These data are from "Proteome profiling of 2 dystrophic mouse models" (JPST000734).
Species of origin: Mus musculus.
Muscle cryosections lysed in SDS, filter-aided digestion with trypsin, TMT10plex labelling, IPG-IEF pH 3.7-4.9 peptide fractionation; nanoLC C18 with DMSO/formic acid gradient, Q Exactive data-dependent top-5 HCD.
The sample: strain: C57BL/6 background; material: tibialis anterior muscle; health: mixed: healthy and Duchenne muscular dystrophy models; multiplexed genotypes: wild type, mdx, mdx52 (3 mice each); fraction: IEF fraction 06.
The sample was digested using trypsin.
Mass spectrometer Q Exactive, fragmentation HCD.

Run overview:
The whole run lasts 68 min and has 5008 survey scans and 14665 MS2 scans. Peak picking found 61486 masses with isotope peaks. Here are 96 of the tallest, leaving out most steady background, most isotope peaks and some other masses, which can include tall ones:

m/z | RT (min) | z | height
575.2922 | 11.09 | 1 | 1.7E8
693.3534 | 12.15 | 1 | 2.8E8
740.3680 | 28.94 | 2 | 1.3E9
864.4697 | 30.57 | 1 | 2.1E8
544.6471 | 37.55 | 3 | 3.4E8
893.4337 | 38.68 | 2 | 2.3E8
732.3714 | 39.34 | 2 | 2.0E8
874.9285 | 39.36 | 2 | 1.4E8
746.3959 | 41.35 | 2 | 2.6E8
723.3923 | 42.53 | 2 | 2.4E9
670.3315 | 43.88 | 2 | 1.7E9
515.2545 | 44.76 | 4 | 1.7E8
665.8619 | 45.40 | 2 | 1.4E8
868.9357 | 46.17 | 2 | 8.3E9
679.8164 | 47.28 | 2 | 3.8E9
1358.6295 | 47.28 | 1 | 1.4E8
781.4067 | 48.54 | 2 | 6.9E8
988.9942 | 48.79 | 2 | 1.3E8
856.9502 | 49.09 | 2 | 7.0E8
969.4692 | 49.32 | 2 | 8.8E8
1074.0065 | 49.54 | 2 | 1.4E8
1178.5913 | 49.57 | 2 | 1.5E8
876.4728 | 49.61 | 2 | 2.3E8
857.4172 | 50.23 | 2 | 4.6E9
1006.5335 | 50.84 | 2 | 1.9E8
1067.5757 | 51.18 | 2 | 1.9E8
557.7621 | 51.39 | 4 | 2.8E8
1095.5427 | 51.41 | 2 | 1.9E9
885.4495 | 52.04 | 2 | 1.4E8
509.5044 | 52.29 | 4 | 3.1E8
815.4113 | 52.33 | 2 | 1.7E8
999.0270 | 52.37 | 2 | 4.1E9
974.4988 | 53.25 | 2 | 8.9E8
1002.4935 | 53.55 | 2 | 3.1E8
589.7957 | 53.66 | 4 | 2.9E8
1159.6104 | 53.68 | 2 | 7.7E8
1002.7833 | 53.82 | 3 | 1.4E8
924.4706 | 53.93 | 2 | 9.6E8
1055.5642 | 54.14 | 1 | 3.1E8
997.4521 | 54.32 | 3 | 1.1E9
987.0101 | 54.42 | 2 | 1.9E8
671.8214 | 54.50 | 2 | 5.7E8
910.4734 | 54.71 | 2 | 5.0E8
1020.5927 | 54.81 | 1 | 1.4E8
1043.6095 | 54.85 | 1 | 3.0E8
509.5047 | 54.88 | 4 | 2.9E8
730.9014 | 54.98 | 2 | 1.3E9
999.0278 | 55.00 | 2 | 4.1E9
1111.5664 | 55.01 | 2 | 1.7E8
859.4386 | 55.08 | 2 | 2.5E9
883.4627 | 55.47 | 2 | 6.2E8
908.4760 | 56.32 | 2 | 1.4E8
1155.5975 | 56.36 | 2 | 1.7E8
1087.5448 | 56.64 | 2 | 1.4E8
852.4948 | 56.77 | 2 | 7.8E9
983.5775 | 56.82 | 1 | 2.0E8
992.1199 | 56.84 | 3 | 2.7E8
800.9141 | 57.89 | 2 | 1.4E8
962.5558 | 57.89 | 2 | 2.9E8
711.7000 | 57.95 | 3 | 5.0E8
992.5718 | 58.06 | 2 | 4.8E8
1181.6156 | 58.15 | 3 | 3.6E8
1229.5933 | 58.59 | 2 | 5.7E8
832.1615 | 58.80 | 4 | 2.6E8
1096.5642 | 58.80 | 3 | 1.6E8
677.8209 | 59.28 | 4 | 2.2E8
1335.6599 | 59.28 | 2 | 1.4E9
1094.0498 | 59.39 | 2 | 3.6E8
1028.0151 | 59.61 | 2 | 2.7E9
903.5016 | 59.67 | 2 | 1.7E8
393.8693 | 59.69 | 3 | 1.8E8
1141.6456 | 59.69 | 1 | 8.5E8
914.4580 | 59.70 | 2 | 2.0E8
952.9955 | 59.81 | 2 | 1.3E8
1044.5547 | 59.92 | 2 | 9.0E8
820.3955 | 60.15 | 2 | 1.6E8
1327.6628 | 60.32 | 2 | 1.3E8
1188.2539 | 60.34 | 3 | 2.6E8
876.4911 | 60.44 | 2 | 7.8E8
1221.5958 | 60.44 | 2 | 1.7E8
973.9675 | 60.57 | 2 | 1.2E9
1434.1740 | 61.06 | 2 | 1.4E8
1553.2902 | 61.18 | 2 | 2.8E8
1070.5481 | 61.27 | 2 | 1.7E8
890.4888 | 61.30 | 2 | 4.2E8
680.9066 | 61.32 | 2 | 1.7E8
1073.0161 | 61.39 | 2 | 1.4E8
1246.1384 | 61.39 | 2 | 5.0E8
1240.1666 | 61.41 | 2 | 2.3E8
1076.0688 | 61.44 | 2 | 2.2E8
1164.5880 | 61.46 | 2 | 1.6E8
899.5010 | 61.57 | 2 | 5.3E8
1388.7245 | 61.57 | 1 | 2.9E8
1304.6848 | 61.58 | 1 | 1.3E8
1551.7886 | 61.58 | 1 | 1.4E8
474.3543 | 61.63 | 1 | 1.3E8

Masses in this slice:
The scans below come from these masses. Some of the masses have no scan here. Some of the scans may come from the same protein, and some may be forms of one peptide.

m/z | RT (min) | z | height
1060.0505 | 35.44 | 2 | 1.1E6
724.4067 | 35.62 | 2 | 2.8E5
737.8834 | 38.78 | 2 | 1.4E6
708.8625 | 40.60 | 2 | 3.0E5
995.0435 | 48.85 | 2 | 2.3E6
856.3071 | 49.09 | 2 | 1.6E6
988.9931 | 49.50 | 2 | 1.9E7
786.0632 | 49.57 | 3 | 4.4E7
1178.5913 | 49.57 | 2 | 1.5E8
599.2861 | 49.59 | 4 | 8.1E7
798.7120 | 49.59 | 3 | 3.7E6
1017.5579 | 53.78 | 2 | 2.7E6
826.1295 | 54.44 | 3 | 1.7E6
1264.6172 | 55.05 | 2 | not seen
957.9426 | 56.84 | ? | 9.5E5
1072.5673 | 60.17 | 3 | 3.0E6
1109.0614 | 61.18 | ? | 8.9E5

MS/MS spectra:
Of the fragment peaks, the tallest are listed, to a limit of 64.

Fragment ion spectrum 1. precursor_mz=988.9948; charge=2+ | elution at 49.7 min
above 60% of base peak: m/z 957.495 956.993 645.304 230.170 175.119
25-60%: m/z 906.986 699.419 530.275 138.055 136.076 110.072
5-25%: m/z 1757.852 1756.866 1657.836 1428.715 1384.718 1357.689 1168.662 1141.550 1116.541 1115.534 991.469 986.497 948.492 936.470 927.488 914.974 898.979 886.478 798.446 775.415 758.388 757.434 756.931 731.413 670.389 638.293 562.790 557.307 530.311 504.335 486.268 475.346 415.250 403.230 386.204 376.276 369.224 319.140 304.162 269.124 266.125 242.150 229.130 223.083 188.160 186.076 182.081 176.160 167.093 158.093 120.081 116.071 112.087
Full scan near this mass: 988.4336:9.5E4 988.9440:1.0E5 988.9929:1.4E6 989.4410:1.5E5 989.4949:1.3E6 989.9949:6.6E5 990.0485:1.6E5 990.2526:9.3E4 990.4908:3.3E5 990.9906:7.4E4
Best candidate: [+229.1629]-GQDDLK[+100.0160]EQLAM[+15.9949]VER, fairly confident, 90%
Source protein: Myosin-4 (Myh4, Q5SX39)
Labelled peaks: 112.087 immonium R-NH3 | 158.093 y_1-NH3 | 175.119 y_1 | 230.170 whole tag | 304.162 y_2 | 386.204 y_3-NH3 | 403.230 y_3 | 415.250 b_2 | 486.268 y_4-CH4SO | 530.275 b_3 | 557.307 y_5-CH4SO | 645.304 b_4 | 670.389 y_6-CH4SO | 758.388 b_5 | 798.446 y_7-CH4SO | 927.488 y_8-CH4SO | 956.993 precursor-CH4SO²⁺ | 957.495 precursor-CH4SO²⁺ isotope | 986.497 b_6 | 1115.534 b_7

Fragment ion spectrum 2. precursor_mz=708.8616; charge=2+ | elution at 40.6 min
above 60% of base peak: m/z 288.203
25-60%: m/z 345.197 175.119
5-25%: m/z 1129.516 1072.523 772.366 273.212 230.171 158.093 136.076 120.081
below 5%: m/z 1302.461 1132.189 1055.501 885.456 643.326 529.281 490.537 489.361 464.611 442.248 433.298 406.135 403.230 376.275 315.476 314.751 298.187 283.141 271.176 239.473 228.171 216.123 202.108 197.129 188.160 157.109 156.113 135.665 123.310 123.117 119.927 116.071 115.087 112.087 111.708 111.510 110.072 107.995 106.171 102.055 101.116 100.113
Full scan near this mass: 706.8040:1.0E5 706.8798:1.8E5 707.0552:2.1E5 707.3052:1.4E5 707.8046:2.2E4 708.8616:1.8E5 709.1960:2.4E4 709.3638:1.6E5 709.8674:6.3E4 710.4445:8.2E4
Best candidate: [+229.1629]-DPSNELEDLR, confident, 99%
Source protein: Nesprin-3 (Syne3, Q4FZC9)
Labelled peaks: 102.055 immonium E | 112.087 immonium R-NH3 | 157.109 y_1-H2O | 158.093 y_1-NH3 | 175.119 y_1 | 230.171 whole tag | 271.176 y_2-NH3 | 288.203 y_2 | 345.197 b_1 | 403.230 y_3 | 442.248 b_2 | 529.281 b_3 | 643.326 b_4 | 772.366 b_5 | 885.456 b_6 | 1055.501 y_9-NH3 | 1072.523 y_9 | 1129.516 b_8

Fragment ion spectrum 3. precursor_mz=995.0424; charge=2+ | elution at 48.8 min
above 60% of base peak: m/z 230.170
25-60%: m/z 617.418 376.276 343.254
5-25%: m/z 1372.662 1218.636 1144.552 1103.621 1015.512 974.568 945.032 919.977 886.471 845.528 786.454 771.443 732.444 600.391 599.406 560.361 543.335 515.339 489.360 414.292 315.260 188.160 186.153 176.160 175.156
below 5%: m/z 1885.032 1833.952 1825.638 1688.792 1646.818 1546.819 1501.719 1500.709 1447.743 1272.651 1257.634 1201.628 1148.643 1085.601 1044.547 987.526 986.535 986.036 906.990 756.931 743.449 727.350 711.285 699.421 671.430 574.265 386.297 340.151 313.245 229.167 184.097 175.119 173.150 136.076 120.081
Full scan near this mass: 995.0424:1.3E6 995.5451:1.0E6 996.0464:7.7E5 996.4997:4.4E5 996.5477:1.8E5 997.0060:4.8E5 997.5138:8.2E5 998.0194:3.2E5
Best candidate: [+229.1629]-IAEK[+100.0160]DEEIDQLK[+229.1629], fairly confident, 90%
Source protein: Myosin-4 (Myh4, Q5SX39) (or a close relative)
Labelled peaks: 230.170 whole tag | 315.260 a_1 | 343.254 b_1 | 376.276 y_1 | 386.297 a_2 | 414.292 b_2 | 489.360 y_2 | 515.339 a_3 | 543.335 b_3 | 599.406 y_3-H2O | 600.391 y_3-NH3 | 617.418 y_3 | 732.444 y_4 | 743.449 a_4 | 771.443 b_4 | 845.528 y_5 | 886.471 b_5 | 974.568 y_6 | 986.036 precursor-H2O²⁺ | 986.535 precursor-NH3²⁺ | 1015.512 b_6 | 1085.601 y_7-H2O | 1103.621 y_7 | 1144.552 b_7 | 1201.628 y_8-NH3 | 1218.636 y_8 | 1257.634 b_8 | 1372.662 b_9 | 1500.709 b_10 | 1501.719 b_10 isotope | 1646.818 y_11

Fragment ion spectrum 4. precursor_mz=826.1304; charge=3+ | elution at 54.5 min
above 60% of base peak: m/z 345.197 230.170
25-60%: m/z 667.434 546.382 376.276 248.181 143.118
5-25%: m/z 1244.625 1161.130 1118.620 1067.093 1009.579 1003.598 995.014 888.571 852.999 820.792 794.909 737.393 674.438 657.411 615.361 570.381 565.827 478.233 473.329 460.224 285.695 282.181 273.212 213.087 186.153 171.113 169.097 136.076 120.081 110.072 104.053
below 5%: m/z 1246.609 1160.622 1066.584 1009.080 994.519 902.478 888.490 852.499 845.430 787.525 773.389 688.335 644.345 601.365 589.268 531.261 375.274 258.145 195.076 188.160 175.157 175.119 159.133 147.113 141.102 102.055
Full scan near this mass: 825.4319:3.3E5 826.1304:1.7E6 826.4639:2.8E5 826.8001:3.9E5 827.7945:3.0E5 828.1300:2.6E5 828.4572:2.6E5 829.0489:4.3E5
Best candidate: [+229.1629]-N[+0.9840]DALEK[+229.1629]VEDDTLQGLK[+229.1629], confident, 99%
Source protein: Very long-chain specific acyl-CoA dehydrogenase, mitochondrial (Acadvl, P50544)
Labelled peaks: 102.055 immonium E | 143.118 GL-CO internal | 171.113 GL internal | 230.170 whole tag | 345.197 b_1 | 376.276 y_1 | 460.224 b_2 | 531.261 b_3 | 546.382 y_3 | 565.827 b_6²⁺ | 615.361 b_7²⁺ | 644.345 b_4 | 657.411 y_4-NH3 | 674.438 y_4 | 737.393 b_9²⁺ | 773.389 b_5 | 787.525 y_5 | 794.909 b_10²⁺ | 845.430 b_11²⁺ | 852.499 y_11²⁺ | 852.999 y_11²⁺ isotope | 888.571 y_6 | 994.519 b_14²⁺ | 995.014 b_14²⁺ isotope | 1003.598 y_7 | 1009.080 y_14²⁺ | 1118.620 y_8

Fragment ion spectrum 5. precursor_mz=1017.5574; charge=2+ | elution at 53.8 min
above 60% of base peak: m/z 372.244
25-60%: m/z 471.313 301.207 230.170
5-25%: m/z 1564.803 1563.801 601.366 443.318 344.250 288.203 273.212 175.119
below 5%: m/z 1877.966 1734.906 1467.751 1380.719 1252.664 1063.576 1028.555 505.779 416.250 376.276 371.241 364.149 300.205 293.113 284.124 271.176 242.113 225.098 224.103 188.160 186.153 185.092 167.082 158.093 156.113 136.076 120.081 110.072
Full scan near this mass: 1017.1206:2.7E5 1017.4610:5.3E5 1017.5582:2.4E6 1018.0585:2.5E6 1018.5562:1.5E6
Best candidate: [+229.1629]-AAVPSGASTGIYEALELR, fairly confident, 90%
Source protein: Beta-enolase (Eno3, P21550) (or a close relative)
Labelled peaks: 136.076 immonium Y | 158.093 y_1-NH3 | 167.082 PS-H2O internal | 175.119 y_1 | 185.092 PS internal | 224.103 PSG-H2O internal | 230.170 whole tag | 242.113 PSG internal | 271.176 y_2-NH3 | 273.212 a_1 | 288.203 y_2 | 293.113 YE internal | 301.207 b_1 | 344.250 a_2 | 364.149 YEA internal | 372.244 b_2 | 443.318 a_3 | 471.313 b_3 | 601.366 y_5 | 1028.555 b_10 | 1063.576 y_9 | 1563.801 y_15 | 1564.803 y_15 isotope

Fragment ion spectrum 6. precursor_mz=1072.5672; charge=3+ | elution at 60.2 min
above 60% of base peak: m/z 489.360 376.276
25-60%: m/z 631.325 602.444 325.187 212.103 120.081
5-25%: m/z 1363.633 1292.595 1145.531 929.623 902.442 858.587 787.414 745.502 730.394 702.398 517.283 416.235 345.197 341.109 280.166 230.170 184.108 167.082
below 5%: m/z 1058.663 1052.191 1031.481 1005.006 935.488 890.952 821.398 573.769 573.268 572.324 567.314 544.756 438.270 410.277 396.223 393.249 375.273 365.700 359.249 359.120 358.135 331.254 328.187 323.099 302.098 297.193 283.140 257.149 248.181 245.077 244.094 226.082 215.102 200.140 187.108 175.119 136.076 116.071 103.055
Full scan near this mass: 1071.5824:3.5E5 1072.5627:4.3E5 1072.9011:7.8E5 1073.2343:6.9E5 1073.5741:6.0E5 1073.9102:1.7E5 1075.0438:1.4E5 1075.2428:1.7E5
Best candidate: [+229.1629]-DATNVGDEGGFAPNILENNEALE[+14.0157]LLK[+229.1629], fairly confident, 90%
Source protein: Beta-enolase (Eno3, P21550)
Labelled peaks: 120.081 immonium F | 184.108 PN-CO internal | 212.103 PN internal | 226.082 EN-H2O internal | 230.170 whole tag | 244.094 EN internal | 245.077 DE internal | 257.149 LE[+14.0157] internal | 283.140 APN internal | 302.098 GDE internal | 325.187 PNI internal | 328.187 ALE[+14.0157] internal | 345.197 b_1 | 358.135 ENN internal | 359.120 GDEG internal | 359.249 y_1-NH3 | 376.276 y_1 | 396.223 APNI internal | 416.235 b_2 | 438.270 PNIL internal | 489.360 y_2 | 517.283 b_3 | 567.314 PNILE internal | 602.444 y_3 | 631.325 b_4 | 702.398 a_5 | 730.394 b_5 | 745.502 y_4 | 787.414 b_6 | 858.587 y_5 | 902.442 b_7 | 929.623 y_6 | 1031.481 b_8 | 1058.663 y_7 | 1145.531 b_10 | 1292.595 b_11 | 1363.633 b_12

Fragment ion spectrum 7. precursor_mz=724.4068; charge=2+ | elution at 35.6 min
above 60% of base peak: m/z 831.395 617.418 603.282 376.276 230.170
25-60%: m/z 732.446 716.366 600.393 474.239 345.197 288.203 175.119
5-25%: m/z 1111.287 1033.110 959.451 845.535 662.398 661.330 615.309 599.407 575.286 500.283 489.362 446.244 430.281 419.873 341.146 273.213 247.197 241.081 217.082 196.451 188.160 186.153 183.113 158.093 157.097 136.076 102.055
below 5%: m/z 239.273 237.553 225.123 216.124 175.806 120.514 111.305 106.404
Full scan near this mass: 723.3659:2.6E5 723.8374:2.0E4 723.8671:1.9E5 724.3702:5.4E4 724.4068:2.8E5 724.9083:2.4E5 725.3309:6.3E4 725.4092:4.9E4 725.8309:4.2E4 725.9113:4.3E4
Relative to scan 3, the neutral mass is about 541.27 Da lighter. Shared peaks include that scan's y_1, y_2, y_3, y_4 and y_5. Shifted by that mass: that scan's b_5 to 345.197 (b_1 here), b_6 to 474.239 (b_2 here), b_7 to 603.282 (b_3 here), b_8 to 716.366 (b_4 here), b_9 to 831.395 (b_5 here).
Best candidate: [+229.1629]-DEEIDQLK[+229.1629], confident, 99%
Source protein: Myosin-4 (Myh4, Q5SX39) (or a close relative)
Labelled peaks: 102.055 immonium E | 230.170 whole tag | 345.197 b_1 | 376.276 y_1 | 446.244 a_2 | 474.239 b_2 | 489.362 y_2 | 575.286 a_3 | 599.407 y_3-H2O | 600.393 y_3-NH3 | 603.282 b_3 | 617.418 y_3 | 716.366 b_4 | 732.446 y_4 | 831.395 b_5 | 845.535 y_5 | 959.451 b_6

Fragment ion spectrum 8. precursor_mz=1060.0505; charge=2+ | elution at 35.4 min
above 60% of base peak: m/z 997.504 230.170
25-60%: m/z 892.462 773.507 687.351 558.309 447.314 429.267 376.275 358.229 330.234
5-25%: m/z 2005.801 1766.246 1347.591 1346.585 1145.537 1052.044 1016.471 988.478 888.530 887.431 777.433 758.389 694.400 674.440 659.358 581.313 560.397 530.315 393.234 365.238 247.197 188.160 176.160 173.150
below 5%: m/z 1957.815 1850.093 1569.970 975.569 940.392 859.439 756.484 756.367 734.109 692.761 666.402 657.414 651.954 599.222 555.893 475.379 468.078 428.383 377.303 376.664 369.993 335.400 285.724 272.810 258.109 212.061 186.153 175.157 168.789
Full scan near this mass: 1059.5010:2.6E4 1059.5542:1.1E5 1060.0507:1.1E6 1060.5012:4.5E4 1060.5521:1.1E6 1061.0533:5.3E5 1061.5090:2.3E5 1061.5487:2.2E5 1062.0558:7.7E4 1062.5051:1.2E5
Best candidate: [+229.1629]-QAEEAEEQSN[+0.9840]VNLAK[+229.1629], confident, 99%
Source protein: Myosin-4 (Myh4, Q5SX39) (or a close relative)
Labelled peaks: 230.170 whole tag | 258.109 EQ internal | 330.234 a_1 | 358.229 b_1 | 376.275 y_1 | 429.267 b_2 | 447.314 y_2 | 530.315 a_3 | 558.309 b_3 | 560.397 y_3 | 657.414 y_4-NH3 | 659.358 a_4 | 674.440 y_4 | 687.351 b_4 | 756.484 y_5-NH3 | 758.389 b_5 | 773.507 y_5 | 859.439 a_6 | 887.431 b_6 | 888.530 y_6 | 975.569 y_7 | 988.478 a_7 | 1016.471 b_7 | 1346.585 b_10 | 1347.591 b_10 isotope

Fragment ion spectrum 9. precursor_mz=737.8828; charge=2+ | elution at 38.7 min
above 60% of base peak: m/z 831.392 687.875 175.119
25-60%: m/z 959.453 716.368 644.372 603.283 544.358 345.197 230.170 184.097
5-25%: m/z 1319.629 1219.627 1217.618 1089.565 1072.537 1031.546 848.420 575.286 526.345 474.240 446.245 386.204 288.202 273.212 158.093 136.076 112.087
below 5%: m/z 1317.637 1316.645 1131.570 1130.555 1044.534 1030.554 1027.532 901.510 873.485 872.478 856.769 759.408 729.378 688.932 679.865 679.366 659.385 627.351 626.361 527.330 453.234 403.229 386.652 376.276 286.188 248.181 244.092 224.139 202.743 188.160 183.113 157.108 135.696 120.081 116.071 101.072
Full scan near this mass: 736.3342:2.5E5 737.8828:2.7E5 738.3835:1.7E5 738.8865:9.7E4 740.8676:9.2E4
Against scan 7, this peptide measures about 26.95 Da heavier. The peaks in common include that scan's b_1, b_2, b_3, b_4, b_5 and b_6. Moved by the same mass: that scan's y_1 to 403.229 (y_2 here), y_3 to 644.372 (y_4 here), y_4 to 759.408 (y_5 here), y_5 to 872.478 (y_6 here).
Best candidate: [+229.1629]-DEEIDQLK[+100.0160]R, fairly confident, 90%
Source protein: Myosin-4 (Myh4, Q5SX39) (or a close relative)
Labelled peaks: 101.072 immonium Q | 112.087 immonium R-NH3 | 157.108 y_1-H2O | 158.093 y_1-NH3 | 175.119 y_1 | 230.170 whole tag | 244.092 DQ internal | 345.197 b_1 | 386.204 y_2-NH3 | 403.229 y_2 | 446.245 a_2 | 474.240 b_2 | 575.286 a_3 | 603.283 b_3 | 626.361 y_4-H2O | 627.351 y_4-NH3 | 644.372 y_4 | 716.368 b_4 | 759.408 y_5 | 831.392 b_5 | 872.478 y_6 | 959.453 b_6 | 1072.537 b_7

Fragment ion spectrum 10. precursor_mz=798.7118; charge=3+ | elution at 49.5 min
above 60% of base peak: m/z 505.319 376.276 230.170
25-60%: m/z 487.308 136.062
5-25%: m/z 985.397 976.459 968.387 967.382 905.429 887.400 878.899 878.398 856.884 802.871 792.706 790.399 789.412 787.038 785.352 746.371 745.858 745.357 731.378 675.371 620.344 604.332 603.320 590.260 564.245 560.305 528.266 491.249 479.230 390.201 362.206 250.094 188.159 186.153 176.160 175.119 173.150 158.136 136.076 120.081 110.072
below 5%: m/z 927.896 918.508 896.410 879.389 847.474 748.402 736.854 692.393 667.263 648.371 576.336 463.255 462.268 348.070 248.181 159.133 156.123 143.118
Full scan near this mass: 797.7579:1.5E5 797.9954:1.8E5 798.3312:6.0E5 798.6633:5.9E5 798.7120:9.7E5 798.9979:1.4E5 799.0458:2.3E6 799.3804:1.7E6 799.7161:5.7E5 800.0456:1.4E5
Best candidate: [+229.1629]-C[+57.0215]TLADDAAYEVAVQDEK[+229.1629], carrying a calcium ion in place of two protons (+37.947 Da) at an undetermined site, fairly confident, 90%
Source protein: Myosin-binding protein C, fast-type (Mybpc2, Q5XKE0)
Labelled peaks: 136.076 immonium Y | 230.170 whole tag | 362.206 a_1 | 376.276 y_1 | 390.201 b_1 | 463.255 a_2 | 487.308 y_2-H2O | 491.249 b_2 | 505.319 y_2 | 576.336 a_3 | 603.320 y_3-NH3 | 604.332 b_3 | 620.344 y_3 | 675.371 b_4 | 731.378 y_4-NH3 | 745.357 y_11²⁺ | 745.858 y_11²⁺ isotope | 748.402 y_4 | 790.399 b_5 | 792.706 precursor-H2O³⁺ | 802.871 y_12²⁺ | 847.474 y_5 | 905.429 b_6 | 918.508 y_6 | 976.459 b_7

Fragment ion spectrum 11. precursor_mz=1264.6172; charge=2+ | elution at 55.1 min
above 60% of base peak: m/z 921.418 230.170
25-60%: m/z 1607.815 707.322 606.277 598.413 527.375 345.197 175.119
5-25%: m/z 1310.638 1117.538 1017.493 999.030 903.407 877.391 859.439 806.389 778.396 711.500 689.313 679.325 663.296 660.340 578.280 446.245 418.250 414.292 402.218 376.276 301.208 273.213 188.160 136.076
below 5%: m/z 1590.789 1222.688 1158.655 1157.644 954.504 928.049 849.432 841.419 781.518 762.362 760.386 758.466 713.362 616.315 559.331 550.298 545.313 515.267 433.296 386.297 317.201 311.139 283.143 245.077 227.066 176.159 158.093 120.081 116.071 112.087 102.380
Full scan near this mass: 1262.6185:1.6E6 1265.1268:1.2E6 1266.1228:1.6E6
Best candidate: [+229.1629]-DTC[+57.0215]TVDPVTNQNLQYFLDR, confident, 99%
Source protein: [Pyruvate dehydrogenase (acetyl-transferring)] kinase isozyme 4, mitochondrial (Pdk4, O70571)
Labelled peaks: 112.087 immonium R-NH3 | 120.081 immonium F | 136.076 immonium Y | 158.093 y_1-NH3 | 175.119 y_1 | 230.170 whole tag | 283.143 YF-CO internal | 311.139 YF internal | 317.201 a_1 | 345.197 b_1 | 418.250 a_2 | 446.245 b_2 | 550.298 y_4 | 578.280 a_3 | 606.277 b_3 | 679.325 a_4 | 689.313 b_4-H2O | 707.322 b_4 | 713.362 y_5 | 778.396 a_5 | 806.389 b_5 | 841.419 y_6 | 903.407 b_6-H2O | 921.418 b_6 | 954.504 y_7 | 1117.538 b_8 | 1310.638 y_10 | 1590.789 y_13-NH3 | 1607.815 y_13

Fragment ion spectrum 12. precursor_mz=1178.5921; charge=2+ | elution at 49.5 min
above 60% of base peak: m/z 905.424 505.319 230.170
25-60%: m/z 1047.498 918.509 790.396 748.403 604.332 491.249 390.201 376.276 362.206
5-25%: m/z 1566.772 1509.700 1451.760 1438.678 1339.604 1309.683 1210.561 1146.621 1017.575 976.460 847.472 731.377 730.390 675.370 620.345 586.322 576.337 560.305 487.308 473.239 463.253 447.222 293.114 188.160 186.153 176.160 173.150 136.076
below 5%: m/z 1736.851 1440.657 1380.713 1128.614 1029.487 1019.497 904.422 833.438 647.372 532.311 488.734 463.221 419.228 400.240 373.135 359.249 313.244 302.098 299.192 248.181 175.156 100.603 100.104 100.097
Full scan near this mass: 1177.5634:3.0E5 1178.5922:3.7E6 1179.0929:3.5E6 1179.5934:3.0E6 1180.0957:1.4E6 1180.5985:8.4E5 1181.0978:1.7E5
Against scan 10, the neutral mass is about 37.94 Da lighter. The peaks in common include that scan's b_6, b_7, y_1, y_2, y_3, y_4, y_5 and y_6.
Best candidate: [+229.1629]-C[+57.0215]TLADDAAYEVAVQDEK[+229.1629], confident, 99%
Source protein: Myosin-binding protein C, fast-type (Mybpc2, Q5XKE0)
Labelled peaks: 136.076 immonium Y | 230.170 whole tag | 293.114 YE internal | 302.098 ADD internal | 359.249 y_1-NH3 | 362.206 a_1 | 373.135 QDE internal | 376.276 y_1 | 390.201 b_1 | 463.221 AYEV internal | 463.253 a_2 | 473.239 b_2-H2O | 487.308 y_2-H2O | 491.249 b_2 | 505.319 y_2 | 576.337 a_3 | 586.322 b_3-H2O | 604.332 b_3 | 620.345 y_3 | 647.372 a_4 | 675.370 b_4 | 730.390 y_4-H2O | 731.377 y_4-NH3 | 748.403 y_4 | 790.396 b_5 | 847.472 y_5 | 905.424 b_6 | 918.509 y_6 | 976.460 b_7 | 1017.575 y_7 | 1019.497 a_8 | 1029.487 b_8-H2O | 1047.498 b_8 | 1128.614 y_8-H2O | 1146.621 y_8 | 1210.561 b_9 | 1309.683 y_9 | 1339.604 b_10 | 1380.713 y_10 | 1438.678 b_11 | 1451.760 y_11 | 1509.700 b_12 | 1566.772 y_12 | 1736.851 b_14

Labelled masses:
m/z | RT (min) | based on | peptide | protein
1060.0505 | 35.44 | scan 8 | [+229.1629]-QAEEAEEQSN[+0.9840]VNLAK[+229.1629] | Myh4 (or a close relative)
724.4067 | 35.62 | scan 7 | [+229.1629]-DEEIDQLK[+229.1629] | Myh4 (or a close relative)
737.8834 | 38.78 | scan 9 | [+229.1629]-DEEIDQLK[+100.0160]R | Myh4 (or a close relative)
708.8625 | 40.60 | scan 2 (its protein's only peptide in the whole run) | [+229.1629]-DPSNELEDLR | Syne3 (rests on one peptide)
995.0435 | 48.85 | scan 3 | [+229.1629]-IAEK[+100.0160]DEEIDQLK[+229.1629] | Myh4 (or a close relative)
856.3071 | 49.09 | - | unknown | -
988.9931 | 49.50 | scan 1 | [+229.1629]-GQDDLK[+100.0160]EQLAM[+15.9949]VER | Myh4
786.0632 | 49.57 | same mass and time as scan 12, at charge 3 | [+229.1629]-C[+57.0215]TLADDAAYEVAVQDEK[+229.1629] | Mybpc2
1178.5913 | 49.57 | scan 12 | [+229.1629]-C[+57.0215]TLADDAAYEVAVQDEK[+229.1629] | Mybpc2
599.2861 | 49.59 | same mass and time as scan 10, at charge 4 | [+229.1629]-C[+57.0215]TLADDAAYEVAVQDEK[+229.1629] plus a calcium ion in place of two protons (+37.947 Da), site not determined | Mybpc2
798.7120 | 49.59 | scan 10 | [+229.1629]-C[+57.0215]TLADDAAYEVAVQDEK[+229.1629], carrying a calcium ion in place of two protons (+37.947 Da) at an undetermined site | Mybpc2
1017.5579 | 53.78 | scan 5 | [+229.1629]-AAVPSGASTGIYEALELR | Eno3 (or a close relative)
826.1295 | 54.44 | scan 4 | [+229.1629]-N[+0.9840]DALEK[+229.1629]VEDDTLQGLK[+229.1629] | Acadvl
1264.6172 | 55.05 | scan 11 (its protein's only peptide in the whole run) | [+229.1629]-DTC[+57.0215]TVDPVTNQNLQYFLDR | Pdk4 (rests on one peptide)
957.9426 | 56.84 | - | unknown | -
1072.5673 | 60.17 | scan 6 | [+229.1629]-DATNVGDEGGFAPNILENNEALE[+14.0157]LLK[+229.1629] | Eno3
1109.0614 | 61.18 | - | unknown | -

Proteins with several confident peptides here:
- Scans 1, 3, 7, 8 and 9: 5 peptides of Myosin-4 (Myh4, Q5SX39). These scans cover residues 1580-1592, 1667-1680 and 1885-1899 of its 1939 residues. 4 of the peptides could also come from a close relative.
- Scans 5 and 6: 2 peptides of Beta-enolase (Eno3, P21550). These scans cover residues 33-50 and 203-228 of its 434 residues. 1 of the peptides could also come from a close relative.